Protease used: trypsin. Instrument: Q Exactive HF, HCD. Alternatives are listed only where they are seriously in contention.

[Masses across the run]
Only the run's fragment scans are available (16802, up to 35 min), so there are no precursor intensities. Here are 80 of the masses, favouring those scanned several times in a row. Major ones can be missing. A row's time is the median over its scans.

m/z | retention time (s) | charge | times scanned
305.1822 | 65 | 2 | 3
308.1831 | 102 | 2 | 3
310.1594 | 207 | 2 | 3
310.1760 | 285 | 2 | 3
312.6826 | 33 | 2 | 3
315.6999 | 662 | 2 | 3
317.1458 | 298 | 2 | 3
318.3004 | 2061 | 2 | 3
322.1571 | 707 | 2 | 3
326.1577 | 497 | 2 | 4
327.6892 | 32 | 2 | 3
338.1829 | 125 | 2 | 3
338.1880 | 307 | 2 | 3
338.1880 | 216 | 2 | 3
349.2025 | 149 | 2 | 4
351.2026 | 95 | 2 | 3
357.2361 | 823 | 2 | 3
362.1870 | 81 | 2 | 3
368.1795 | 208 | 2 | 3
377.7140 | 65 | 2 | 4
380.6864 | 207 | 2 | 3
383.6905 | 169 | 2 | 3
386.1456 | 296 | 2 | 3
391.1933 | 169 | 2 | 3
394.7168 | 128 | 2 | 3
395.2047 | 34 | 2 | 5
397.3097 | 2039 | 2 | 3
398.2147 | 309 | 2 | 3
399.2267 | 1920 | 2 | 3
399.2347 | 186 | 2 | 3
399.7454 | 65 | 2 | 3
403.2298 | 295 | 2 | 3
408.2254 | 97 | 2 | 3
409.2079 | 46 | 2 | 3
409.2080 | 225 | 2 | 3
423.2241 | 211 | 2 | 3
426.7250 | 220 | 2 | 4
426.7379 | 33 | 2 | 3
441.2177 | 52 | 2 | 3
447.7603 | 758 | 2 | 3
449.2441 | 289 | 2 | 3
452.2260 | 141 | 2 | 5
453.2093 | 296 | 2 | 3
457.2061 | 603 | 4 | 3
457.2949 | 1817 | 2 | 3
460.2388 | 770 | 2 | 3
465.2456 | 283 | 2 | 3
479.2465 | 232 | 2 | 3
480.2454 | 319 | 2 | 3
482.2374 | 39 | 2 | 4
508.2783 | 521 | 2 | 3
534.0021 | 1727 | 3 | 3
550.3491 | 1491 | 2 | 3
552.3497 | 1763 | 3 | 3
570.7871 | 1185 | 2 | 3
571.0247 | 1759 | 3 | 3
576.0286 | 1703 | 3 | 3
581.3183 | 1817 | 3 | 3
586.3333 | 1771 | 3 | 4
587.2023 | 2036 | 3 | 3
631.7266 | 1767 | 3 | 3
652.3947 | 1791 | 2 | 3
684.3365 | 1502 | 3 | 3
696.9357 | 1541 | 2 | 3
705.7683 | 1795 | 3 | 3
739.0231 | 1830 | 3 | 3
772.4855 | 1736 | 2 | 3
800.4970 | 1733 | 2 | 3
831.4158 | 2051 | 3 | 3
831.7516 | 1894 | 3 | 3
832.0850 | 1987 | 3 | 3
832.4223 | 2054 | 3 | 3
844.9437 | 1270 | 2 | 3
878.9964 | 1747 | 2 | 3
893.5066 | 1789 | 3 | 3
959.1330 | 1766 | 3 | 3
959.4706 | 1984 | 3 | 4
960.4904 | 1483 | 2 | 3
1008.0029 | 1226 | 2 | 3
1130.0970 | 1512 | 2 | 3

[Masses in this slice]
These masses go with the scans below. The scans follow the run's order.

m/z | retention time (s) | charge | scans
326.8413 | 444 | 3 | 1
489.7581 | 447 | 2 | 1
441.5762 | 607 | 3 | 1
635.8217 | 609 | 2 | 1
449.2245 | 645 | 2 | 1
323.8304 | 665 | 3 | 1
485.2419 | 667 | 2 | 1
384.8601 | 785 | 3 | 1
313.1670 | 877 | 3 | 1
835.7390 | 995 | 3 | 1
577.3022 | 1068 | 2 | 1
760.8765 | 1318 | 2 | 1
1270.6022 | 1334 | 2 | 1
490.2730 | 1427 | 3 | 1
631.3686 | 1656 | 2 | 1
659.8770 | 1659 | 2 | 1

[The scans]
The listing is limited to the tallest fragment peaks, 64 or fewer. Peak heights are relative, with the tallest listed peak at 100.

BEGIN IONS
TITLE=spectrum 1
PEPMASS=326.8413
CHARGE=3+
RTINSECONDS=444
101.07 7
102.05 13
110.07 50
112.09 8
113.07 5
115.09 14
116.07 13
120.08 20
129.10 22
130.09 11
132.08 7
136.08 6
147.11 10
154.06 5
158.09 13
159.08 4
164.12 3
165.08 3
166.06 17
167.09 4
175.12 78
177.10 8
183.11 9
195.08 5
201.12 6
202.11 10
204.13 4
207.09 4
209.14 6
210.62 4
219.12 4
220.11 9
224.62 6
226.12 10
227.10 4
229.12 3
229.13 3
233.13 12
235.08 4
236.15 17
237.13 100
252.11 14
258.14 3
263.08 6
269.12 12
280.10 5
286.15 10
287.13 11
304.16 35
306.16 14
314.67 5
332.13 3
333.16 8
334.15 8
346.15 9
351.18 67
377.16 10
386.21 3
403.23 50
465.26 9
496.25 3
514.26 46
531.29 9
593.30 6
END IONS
Peptide: VHNPQVER (prob. 0.99)
Annotated peaks: Q immonium at 101.07, E immonium at 102.05, H immonium at 110.07, R-17 immonium at 112.09, y1-17 at 158.09, y1 at 175.12, internal VE-28 at 201.12, a2 at 209.14, b2-18 at 219.12, b4^2+ at 224.62, internal PQ at 226.12, internal VE at 229.12, b2 at 237.13, internal HN at 252.11, y2-18 at 286.15, y2-17 at 287.13, y2 at 304.16, y5-17^2+ at 306.16, y5^2+ at 314.67, b3-18 at 333.16, b3-17 at 334.15, b3 at 351.18, y3 at 403.23, y4-17 at 514.26, y4 at 531.29

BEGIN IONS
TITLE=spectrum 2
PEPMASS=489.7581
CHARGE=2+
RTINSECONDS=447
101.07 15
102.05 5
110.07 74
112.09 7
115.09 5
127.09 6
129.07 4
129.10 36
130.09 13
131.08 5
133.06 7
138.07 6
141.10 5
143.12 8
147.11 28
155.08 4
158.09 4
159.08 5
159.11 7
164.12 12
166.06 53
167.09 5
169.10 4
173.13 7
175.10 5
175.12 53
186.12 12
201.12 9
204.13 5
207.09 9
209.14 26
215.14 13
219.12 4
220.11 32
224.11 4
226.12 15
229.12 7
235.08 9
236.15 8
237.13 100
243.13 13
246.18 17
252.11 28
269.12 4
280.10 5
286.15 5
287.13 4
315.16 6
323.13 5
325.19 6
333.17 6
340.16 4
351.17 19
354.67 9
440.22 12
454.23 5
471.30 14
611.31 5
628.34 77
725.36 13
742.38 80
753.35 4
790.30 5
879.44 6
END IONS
Same neutral mass as scan 1, in a different charge state and at about the same time. Shared peaks include scan 1's b2, b3 and y1.
Peptide: VHNPQVER (prob. 0.95)
Annotated peaks: Q immonium at 101.07, E immonium at 102.05, H immonium at 110.07, R-17 immonium at 112.09, y1-17 at 158.09, y1 at 175.12, internal VE-28 at 201.12, a2 at 209.14, b2-18 at 219.12, internal HN-28 at 224.11, internal PQ at 226.12, internal VE at 229.12, b2 at 237.13, internal HN at 252.11, y2-18 at 286.15, y2-17 at 287.13, internal PQV at 325.19, b3-18 at 333.17, internal NPQ at 340.16, b3 at 351.17, y7^2+ at 440.22, internal PQVE at 454.23, y5-17 at 611.31, y5 at 628.34, y6-17 at 725.36, y6 at 742.38, y7 at 879.44

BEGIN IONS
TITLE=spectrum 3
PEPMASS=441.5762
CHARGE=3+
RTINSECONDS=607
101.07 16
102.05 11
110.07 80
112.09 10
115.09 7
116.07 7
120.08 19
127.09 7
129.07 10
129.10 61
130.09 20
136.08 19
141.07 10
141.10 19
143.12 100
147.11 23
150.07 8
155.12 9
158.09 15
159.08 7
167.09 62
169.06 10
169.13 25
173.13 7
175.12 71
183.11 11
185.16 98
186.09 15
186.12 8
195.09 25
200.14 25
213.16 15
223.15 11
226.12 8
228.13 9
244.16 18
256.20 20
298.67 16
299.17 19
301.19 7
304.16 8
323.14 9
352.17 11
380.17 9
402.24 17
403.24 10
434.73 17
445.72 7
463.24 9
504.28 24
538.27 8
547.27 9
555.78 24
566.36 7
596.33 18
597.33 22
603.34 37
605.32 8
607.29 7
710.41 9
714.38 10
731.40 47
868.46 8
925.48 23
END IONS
Peptide: LVGQGHQVTVQ[+0.9840]R (prob. 0.95)
Annotated peaks: Q immonium at 101.07, H immonium at 110.07, R-17 immonium at 112.09, y1-17 at 158.09, internal GH-28 at 167.09, y1 at 175.12, a2 at 185.16, internal GQ at 186.09, internal GH at 195.09, internal QV-28 at 200.14, b2 at 213.16, internal QV at 228.13, y2 at 304.16, internal QGH at 323.14, internal GQGH at 380.17, y7^2+ at 434.73, y8^2+ at 463.24, y4 at 504.28, y10-17^2+ at 547.27, y10^2+ at 555.78, y5 at 603.34, y11^2+ at 605.32, y6-17 at 714.38, y6 at 731.40, y7 at 868.46, y8 at 925.48

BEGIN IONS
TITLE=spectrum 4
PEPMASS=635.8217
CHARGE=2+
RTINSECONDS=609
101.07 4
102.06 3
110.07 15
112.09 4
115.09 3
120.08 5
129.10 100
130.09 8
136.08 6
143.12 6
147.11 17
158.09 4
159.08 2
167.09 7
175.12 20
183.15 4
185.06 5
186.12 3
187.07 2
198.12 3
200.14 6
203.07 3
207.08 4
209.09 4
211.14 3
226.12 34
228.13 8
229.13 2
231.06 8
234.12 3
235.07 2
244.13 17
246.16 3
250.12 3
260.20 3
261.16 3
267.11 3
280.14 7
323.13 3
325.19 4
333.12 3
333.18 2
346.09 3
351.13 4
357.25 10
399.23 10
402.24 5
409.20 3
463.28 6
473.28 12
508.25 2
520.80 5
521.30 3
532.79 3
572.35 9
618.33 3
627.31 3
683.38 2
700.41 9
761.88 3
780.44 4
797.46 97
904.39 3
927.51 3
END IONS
Peptide: DDDKPQVAGVAR (prob. 0.99)
Annotated peaks: Q immonium at 101.07, R-17 immonium at 112.09, y1-17 at 158.09, y1 at 175.12, a2 at 203.07, internal VAG at 228.13, y2-17 at 229.13, b2 at 231.06, y2 at 246.16, internal PQV at 325.19, b3 at 346.09, y8^2+ at 399.23, y4 at 402.24, y9^2+ at 463.28, y5 at 473.28, y10^2+ at 520.80, y6 at 572.35, precursor-17^2+ at 627.31, y7-17 at 683.38, y7 at 700.41, y8-17 at 780.44, y8 at 797.46

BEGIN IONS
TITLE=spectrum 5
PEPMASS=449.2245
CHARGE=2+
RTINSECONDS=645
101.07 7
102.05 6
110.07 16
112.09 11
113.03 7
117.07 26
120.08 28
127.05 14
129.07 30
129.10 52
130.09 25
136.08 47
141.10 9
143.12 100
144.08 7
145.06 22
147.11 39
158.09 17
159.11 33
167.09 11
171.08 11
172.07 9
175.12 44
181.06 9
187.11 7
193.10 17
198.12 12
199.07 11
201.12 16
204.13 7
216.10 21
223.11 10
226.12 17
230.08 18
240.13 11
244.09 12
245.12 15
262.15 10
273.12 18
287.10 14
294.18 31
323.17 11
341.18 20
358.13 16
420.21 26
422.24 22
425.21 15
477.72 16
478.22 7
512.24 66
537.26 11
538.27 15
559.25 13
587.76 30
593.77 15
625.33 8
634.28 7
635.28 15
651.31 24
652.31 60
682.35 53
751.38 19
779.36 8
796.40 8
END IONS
Peptide: TNGLSYSR (prob. 0.99)
Annotated peaks: R-17 immonium at 112.09, Y immonium at 136.08, y1-17 at 158.09, y1 at 175.12, b2-17 at 199.07, b2 at 216.10, a3 at 245.12, y2 at 262.15, b3 at 273.12, y3 at 425.21, y4 at 512.24, y5 at 625.33, y6 at 682.35, y7-17 at 779.36, y7 at 796.40

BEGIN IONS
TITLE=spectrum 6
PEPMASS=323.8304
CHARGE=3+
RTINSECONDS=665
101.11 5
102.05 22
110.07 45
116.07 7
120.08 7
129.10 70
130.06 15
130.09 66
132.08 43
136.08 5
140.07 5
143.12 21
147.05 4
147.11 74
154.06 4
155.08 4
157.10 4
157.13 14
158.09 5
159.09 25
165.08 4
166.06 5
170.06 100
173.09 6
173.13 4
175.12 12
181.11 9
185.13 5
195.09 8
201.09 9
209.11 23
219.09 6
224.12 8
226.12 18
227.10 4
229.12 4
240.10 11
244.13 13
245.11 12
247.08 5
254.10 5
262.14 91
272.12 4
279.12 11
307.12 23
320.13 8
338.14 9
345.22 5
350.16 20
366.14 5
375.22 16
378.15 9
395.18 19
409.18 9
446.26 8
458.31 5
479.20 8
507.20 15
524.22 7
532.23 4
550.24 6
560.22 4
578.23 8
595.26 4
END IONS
Peptide: WHAEAIDK (prob. 0.99)
Annotated peaks: K immonium at 101.11, E immonium at 102.05, H immonium at 110.07, y1-18 at 129.10, y1-17 at 130.09, y1 at 147.11, W immonium at 159.09, y2-18 at 244.13, y2-17 at 245.11, y2 at 262.14, internal AEA at 272.12, internal HAE-18 at 320.13, internal HAE at 338.14, y3 at 375.22, b3 at 395.18, internal HAEA at 409.18, y4 at 446.26, b4 at 524.22, b5 at 595.26

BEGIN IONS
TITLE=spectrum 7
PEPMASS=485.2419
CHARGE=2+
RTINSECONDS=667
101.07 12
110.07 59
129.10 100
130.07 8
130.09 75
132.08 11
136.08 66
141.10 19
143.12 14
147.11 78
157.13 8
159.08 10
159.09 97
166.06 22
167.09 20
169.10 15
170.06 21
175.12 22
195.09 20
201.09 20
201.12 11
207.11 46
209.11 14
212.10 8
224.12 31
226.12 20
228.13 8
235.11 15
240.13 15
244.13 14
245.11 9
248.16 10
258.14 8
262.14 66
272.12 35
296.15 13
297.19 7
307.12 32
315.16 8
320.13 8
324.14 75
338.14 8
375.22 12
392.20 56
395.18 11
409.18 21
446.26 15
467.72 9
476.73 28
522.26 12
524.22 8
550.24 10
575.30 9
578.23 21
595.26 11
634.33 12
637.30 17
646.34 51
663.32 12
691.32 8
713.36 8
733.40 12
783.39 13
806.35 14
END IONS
The same neutral mass as scan 6, at another charge and at about the same time. The peaks in common include scan 6's b3, b4, b5, y1, y2, y3 and y4.
Peptide: WHAEAIDK (prob. 0.99)
Annotated peaks: H immonium at 110.07, y1-18 at 129.10, y1-17 at 130.09, y1 at 147.11, W immonium at 159.09, internal AE at 201.09, y2-18 at 244.13, y2-17 at 245.11, y2 at 262.14, internal AEA at 272.12, a2 at 296.15, internal HAE-18 at 320.13, b2 at 324.14, internal HAE at 338.14, y3 at 375.22, y7^2+ at 392.20, b3 at 395.18, internal HAEA at 409.18, y4 at 446.26, precursor-17^2+ at 476.73, b4 at 524.22, y5 at 575.30, b5 at 595.26, y6 at 646.34, y7 at 783.39

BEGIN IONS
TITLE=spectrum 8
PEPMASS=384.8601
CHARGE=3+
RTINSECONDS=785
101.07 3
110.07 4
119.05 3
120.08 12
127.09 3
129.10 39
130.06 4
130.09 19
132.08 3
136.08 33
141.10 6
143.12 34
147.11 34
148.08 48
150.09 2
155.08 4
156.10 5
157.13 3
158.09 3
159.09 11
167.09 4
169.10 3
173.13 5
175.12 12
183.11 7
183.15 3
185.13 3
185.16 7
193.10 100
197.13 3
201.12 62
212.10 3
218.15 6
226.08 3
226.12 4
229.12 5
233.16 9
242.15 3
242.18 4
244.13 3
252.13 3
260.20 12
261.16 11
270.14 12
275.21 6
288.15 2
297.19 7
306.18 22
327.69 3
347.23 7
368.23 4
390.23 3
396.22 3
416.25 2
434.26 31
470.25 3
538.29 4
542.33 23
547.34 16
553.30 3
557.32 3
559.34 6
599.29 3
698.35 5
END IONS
Peptide: [+57.0215]-IQDWYDKK (prob. 0.55)
Annotated peaks: Q immonium at 101.07, y1-18 at 129.10, y1-17 at 130.09, Y immonium at 136.08, a1 at 143.12, y1 at 147.11, W immonium at 159.09, y2 at 275.21, y3 at 390.23, y4 at 553.30

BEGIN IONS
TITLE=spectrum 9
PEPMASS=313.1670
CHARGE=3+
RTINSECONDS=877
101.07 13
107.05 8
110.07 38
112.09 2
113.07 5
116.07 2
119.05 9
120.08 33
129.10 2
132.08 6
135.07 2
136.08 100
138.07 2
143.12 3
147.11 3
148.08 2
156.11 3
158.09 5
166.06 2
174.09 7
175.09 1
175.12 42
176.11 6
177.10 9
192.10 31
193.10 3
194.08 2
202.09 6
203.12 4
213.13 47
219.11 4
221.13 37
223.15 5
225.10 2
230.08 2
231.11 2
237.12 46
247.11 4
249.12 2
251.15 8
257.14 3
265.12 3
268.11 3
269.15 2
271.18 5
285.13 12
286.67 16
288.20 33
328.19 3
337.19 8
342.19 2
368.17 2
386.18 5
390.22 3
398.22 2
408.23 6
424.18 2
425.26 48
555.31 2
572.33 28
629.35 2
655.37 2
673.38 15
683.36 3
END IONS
Peptide: TYTFHLR (prob. 0.99)
Annotated peaks: H immonium at 110.07, R-17 immonium at 112.09, F immonium at 120.08, Y immonium at 136.08, y1-17 at 158.09, y1 at 175.12, y3^2+ at 213.13, internal TF-28 at 221.13, internal HL-28 at 223.15, internal TF-18 at 231.11, a2 at 237.12, b2-18 at 247.11, internal TF at 249.12, internal HL at 251.15, internal FH-28 at 257.14, b2 at 265.12, y2-17 at 271.18, internal FH at 285.13, y4^2+ at 286.67, y2 at 288.20, y5-18^2+ at 328.19, y5^2+ at 337.19, internal TFH-18 at 368.17, internal TFH at 386.18, internal FHL at 398.22, y3-17 at 408.23, y3 at 425.26, y4-17 at 555.31, y4 at 572.33, y5-18 at 655.37, y5 at 673.38

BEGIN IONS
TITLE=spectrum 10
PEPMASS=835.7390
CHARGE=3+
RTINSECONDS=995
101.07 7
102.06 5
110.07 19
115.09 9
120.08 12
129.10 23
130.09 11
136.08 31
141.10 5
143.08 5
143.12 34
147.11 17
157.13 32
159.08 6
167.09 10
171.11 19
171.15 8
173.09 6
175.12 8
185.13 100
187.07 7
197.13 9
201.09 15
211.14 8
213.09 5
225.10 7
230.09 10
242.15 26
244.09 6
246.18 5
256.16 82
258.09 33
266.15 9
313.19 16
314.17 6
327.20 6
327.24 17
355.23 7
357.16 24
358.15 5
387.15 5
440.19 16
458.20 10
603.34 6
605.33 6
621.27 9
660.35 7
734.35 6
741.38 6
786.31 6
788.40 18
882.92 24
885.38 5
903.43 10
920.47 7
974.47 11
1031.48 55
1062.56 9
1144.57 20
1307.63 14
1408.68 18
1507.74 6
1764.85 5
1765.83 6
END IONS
Peptide: IAAVAEGEPC[+57.0215]VTYIGADGAGH[+57.0215]YVK (prob. 0.70)
Annotated peaks: E immonium at 102.06, H immonium at 110.07, internal AA-28 at 115.09, y1-18 at 129.10, y1-17 at 130.09, Y immonium at 136.08, internal AA at 143.08, internal AV-28 at 143.12, y1 at 147.11, a2 at 157.13, internal EG-28 at 159.08, internal AV at 171.11, internal AE-28 at 173.09, b2 at 185.13, internal EG at 187.07, internal AE at 201.09, internal PC[+57.0215]-28 at 230.09, internal AAV at 242.15, internal GAD at 244.09, y2 at 246.18, b3 at 256.16, internal PC[+57.0215] at 258.09, internal AAVA at 313.19, a4 at 327.24, b4 at 355.23, internal PC[+57.0215]V at 357.16, internal H[+57.0215]Y at 358.15, internal AEGE at 387.15, internal PC[+57.0215]VT at 458.20, internal PC[+57.0215]VTY at 621.27, y5 at 660.35, internal PC[+57.0215]VTYI at 734.35, b8 at 741.38, y7 at 788.40, y16^2+ at 882.92, y8 at 903.43, y9 at 974.47, y10 at 1031.48, y11 at 1144.57, y12 at 1307.63, y13 at 1408.68, y14 at 1507.74, y16 at 1764.85

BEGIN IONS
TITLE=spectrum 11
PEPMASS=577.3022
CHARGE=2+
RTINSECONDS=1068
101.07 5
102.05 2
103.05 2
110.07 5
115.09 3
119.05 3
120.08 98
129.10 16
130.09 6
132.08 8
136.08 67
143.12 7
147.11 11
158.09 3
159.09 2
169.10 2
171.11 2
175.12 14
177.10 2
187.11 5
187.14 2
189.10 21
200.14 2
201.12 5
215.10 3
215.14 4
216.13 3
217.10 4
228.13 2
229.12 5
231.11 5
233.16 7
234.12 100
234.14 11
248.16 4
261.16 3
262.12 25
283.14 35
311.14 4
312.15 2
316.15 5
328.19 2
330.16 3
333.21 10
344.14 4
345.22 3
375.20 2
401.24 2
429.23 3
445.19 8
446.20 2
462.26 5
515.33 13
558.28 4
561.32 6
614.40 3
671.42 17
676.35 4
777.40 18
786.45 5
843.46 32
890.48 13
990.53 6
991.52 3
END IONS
Peptide: YFGDGVGIAVR (prob. 0.99)
Annotated peaks: F immonium at 120.08, Y immonium at 136.08, internal GI-28 at 143.12, y1-17 at 158.09, internal GI at 171.11, y1 at 175.12, a2 at 283.14, b2 at 311.14, y3-17 at 328.19, y3 at 345.22, y5 at 515.33, y6 at 614.40, y7 at 671.42, y8 at 786.45, y9 at 843.46, y10 at 990.53

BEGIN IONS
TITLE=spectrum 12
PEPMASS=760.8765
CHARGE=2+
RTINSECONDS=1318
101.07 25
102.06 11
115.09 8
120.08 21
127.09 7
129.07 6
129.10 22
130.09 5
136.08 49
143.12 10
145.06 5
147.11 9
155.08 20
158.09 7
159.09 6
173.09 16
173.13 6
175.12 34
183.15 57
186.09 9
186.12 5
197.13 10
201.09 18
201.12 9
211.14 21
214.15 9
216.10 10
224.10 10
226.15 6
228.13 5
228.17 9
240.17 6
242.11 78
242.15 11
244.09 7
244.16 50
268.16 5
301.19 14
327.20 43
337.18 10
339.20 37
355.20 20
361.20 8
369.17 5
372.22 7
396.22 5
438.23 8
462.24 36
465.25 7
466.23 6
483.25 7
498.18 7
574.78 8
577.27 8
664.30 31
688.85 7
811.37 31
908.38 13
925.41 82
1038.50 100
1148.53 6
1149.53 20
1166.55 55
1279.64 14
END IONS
Peptide: SGPLQLNFSDTWR (prob. 0.99)
Annotated peaks: Q immonium at 101.07, F immonium at 120.08, internal GP-28 at 127.09, b2 at 145.06, internal GP at 155.08, y1-17 at 158.09, W immonium at 159.09, y1 at 175.12, internal PL-28 at 183.15, internal PL at 211.14, internal LQ-28 at 214.15, b3-18 at 224.10, internal LN at 228.13, b3 at 242.11, internal LQ at 242.15, internal GPL at 268.16, a4 at 327.20, b4-18 at 337.18, internal PLQ at 339.20, b4 at 355.20, y2 at 361.20, internal GPLQ at 396.22, y3 at 462.24, b5-18 at 465.25, b5-17 at 466.23, b5 at 483.25, y9-18^2+ at 574.78, y4 at 577.27, y5 at 664.30, y11^2+ at 688.85, y6 at 811.37, y7-17 at 908.38, y7 at 925.41, y8 at 1038.50, y9-17 at 1149.53, y9 at 1166.55, y10 at 1279.64

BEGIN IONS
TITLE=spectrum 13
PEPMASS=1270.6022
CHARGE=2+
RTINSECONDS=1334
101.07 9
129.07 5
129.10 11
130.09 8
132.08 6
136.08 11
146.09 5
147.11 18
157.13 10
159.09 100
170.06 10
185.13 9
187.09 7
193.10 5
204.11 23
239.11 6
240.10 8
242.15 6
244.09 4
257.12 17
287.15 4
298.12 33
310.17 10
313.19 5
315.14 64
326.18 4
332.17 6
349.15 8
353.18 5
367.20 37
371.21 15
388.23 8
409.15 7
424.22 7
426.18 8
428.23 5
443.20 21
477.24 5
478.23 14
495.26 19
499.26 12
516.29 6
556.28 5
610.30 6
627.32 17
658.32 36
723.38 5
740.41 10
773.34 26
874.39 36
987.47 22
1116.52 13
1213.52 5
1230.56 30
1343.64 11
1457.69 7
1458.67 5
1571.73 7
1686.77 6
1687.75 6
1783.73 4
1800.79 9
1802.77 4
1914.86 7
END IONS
Peptide: AIWQQLNDNNINELTDYQGYK (prob. 0.99)
Annotated peaks: Q immonium at 101.07, y1-18 at 129.10, y1-17 at 130.09, Y immonium at 136.08, y1 at 147.11, a2 at 157.13, W immonium at 159.09, b2 at 185.13, internal QL at 242.15, internal NE at 244.09, internal QQ at 257.12, internal WQ-28 at 287.15, y2 at 310.17, internal WQ at 315.14, internal YQG at 349.15, y3 at 367.20, b3 at 371.21, internal IWQ at 428.23, internal WQQ at 443.20, y4-18 at 477.24, y4-17 at 478.23, y4 at 495.26, b4 at 499.26, internal IWQQ at 556.28, b5-17 at 610.30, b5 at 627.32, y5 at 658.32, b6-17 at 723.38, b6 at 740.41, y6 at 773.34, y7 at 874.39, y8 at 987.47, y9 at 1116.52, y10-17 at 1213.52, y10 at 1230.56, y11 at 1343.64, y12 at 1457.69, y13 at 1571.73, y14 at 1686.77, y15 at 1800.79

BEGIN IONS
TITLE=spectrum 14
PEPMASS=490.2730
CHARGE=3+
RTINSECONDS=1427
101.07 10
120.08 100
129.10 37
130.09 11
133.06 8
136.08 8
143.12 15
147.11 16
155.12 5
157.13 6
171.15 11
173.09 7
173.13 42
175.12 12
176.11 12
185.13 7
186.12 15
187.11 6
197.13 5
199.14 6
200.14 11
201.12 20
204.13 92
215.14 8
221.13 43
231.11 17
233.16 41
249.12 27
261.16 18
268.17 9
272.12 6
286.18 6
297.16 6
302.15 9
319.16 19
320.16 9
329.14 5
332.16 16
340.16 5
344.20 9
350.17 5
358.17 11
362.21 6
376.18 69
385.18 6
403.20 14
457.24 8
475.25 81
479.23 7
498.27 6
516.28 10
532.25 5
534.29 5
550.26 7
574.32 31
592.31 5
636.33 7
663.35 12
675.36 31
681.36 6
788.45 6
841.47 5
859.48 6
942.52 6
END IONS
Peptide: IFTFTALTVVGDGK (prob. 0.99)
Annotated peaks: F immonium at 120.08, y1-18 at 129.10, y1-17 at 130.09, y1 at 147.11, internal AL-28 at 157.13, internal VV-28 at 171.15, internal TA at 173.09, internal TV-28 at 173.13, internal AL at 185.13, y2-18 at 186.12, y2-17 at 187.11, internal LT-18 at 197.13, internal VV at 199.14, internal TV at 201.12, y2 at 204.13, internal LT at 215.14, internal FT-28 at 221.13, internal FT-18 at 231.11, a2 at 233.16, internal FT at 249.12, b2 at 261.16, internal TAL-18 at 268.17, internal VGD at 272.12, internal TAL at 286.18, internal FTA-18 at 302.15, y3 at 319.16, internal FTA at 320.16, internal VGDG at 329.14, internal TFT-18 at 332.16, b3-18 at 344.20, internal TFT at 350.17, y4-18 at 358.17, b3 at 362.21, y4 at 376.18, y5-18 at 457.24, y5 at 475.25, y6 at 574.32, b5-18 at 592.31, b6-18 at 663.35, y7 at 675.36, b6 at 681.36, y8 at 788.45, y9-18 at 841.47, y10-18 at 942.52

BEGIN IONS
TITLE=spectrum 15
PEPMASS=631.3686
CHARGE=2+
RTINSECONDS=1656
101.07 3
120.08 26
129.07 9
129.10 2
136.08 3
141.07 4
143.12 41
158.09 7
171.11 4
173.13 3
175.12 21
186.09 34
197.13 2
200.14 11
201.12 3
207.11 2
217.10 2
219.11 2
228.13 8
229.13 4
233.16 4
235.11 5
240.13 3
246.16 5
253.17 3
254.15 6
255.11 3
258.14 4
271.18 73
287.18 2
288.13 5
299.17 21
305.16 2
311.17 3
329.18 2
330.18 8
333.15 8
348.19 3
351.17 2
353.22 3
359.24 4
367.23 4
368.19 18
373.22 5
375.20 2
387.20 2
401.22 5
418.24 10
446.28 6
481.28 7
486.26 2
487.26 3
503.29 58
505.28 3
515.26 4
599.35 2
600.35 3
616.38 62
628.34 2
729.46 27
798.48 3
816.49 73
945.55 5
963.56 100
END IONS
Peptide: AGGIFSILGSLAR (prob. 0.99)
Annotated peaks: a2 at 101.07, F immonium at 120.08, b2 at 129.07, internal GI-28 at 143.12, a3 at 158.09, internal GI at 171.11, internal SI-28 at 173.13, y1 at 175.12, b3 at 186.09, internal SI at 201.12, internal FS-28 at 207.11, internal FS-18 at 217.10, internal GGI at 228.13, y2-17 at 229.13, internal FS at 235.11, internal LGS-18 at 240.13, y2 at 246.16, internal LGS at 258.14, a4 at 271.18, b4 at 299.17, internal GSLA at 329.18, internal IFS-18 at 330.18, internal IFS at 348.19, y3 at 359.24, internal GGIF at 375.20, y5-17 at 486.26, y5 at 503.29, b6-18 at 515.26, y6-17 at 599.35, y6 at 616.38, b7-18 at 628.34, y7 at 729.46, y8-18 at 798.48, y8 at 816.49, y9-18 at 945.55, y9 at 963.56

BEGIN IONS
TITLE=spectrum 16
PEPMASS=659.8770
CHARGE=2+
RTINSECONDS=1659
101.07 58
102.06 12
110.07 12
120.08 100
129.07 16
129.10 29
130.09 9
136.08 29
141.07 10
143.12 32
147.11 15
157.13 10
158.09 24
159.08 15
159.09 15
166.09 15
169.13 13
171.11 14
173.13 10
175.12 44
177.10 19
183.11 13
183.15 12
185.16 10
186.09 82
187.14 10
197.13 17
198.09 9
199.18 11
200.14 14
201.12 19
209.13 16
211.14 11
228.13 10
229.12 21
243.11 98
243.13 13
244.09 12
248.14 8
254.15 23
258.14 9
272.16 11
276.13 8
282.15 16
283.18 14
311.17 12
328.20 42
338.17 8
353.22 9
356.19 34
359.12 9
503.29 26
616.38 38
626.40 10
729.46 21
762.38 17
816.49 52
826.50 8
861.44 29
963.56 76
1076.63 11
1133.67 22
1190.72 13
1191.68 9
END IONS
Relative to scan 15, the neutral mass is about 57.02 Da heavier. Shared peaks include that scan's y1, y5, y6, y7, y8 and y9. Shifted by that mass: scan 15's b2 to 186.09, b3 to 243.11, b4 to 356.19.
Peptide: [+57.0215]-AGGIFSILGSLAR (prob. 0.85)
Annotated peaks: a1 at 101.07, F immonium at 120.08, b1 at 129.07, internal GI-28 at 143.12, a2 at 158.09, internal GI at 171.11, internal SI-28 at 173.13, y1 at 175.12, internal SI-18 at 183.11, b2 at 186.09, internal SI at 201.12, internal GGI at 228.13, b3 at 243.11, internal SLA-18 at 254.15, internal LGS at 258.14, internal SLA at 272.16, a4 at 328.20, b4 at 356.19, y5 at 503.29, y6 at 616.38, y7 at 729.46, y8 at 816.49, y9 at 963.56, y11 at 1133.67

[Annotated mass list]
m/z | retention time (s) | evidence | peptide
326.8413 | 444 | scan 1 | VHNPQVER
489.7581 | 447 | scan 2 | VHNPQVER
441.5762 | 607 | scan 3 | LVGQGHQVTVQ[+0.9840]R
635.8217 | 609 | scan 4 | DDDKPQVAGVAR
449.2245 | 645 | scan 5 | TNGLSYSR
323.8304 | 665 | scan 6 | WHAEAIDK
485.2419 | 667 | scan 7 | WHAEAIDK
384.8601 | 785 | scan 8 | [+57.0215]-IQDWYDKK (uncertain)
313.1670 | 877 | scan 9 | TYTFHLR
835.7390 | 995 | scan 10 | IAAVAEGEPC[+57.0215]VTYIGADGAGH[+57.0215]YVK (uncertain)
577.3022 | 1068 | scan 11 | YFGDGVGIAVR
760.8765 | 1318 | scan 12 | SGPLQLNFSDTWR
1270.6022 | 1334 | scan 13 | AIWQQLNDNNINELTDYQGYK
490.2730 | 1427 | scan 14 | IFTFTALTVVGDGK
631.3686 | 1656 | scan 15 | AGGIFSILGSLAR
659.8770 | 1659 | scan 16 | [+57.0215]-AGGIFSILGSLAR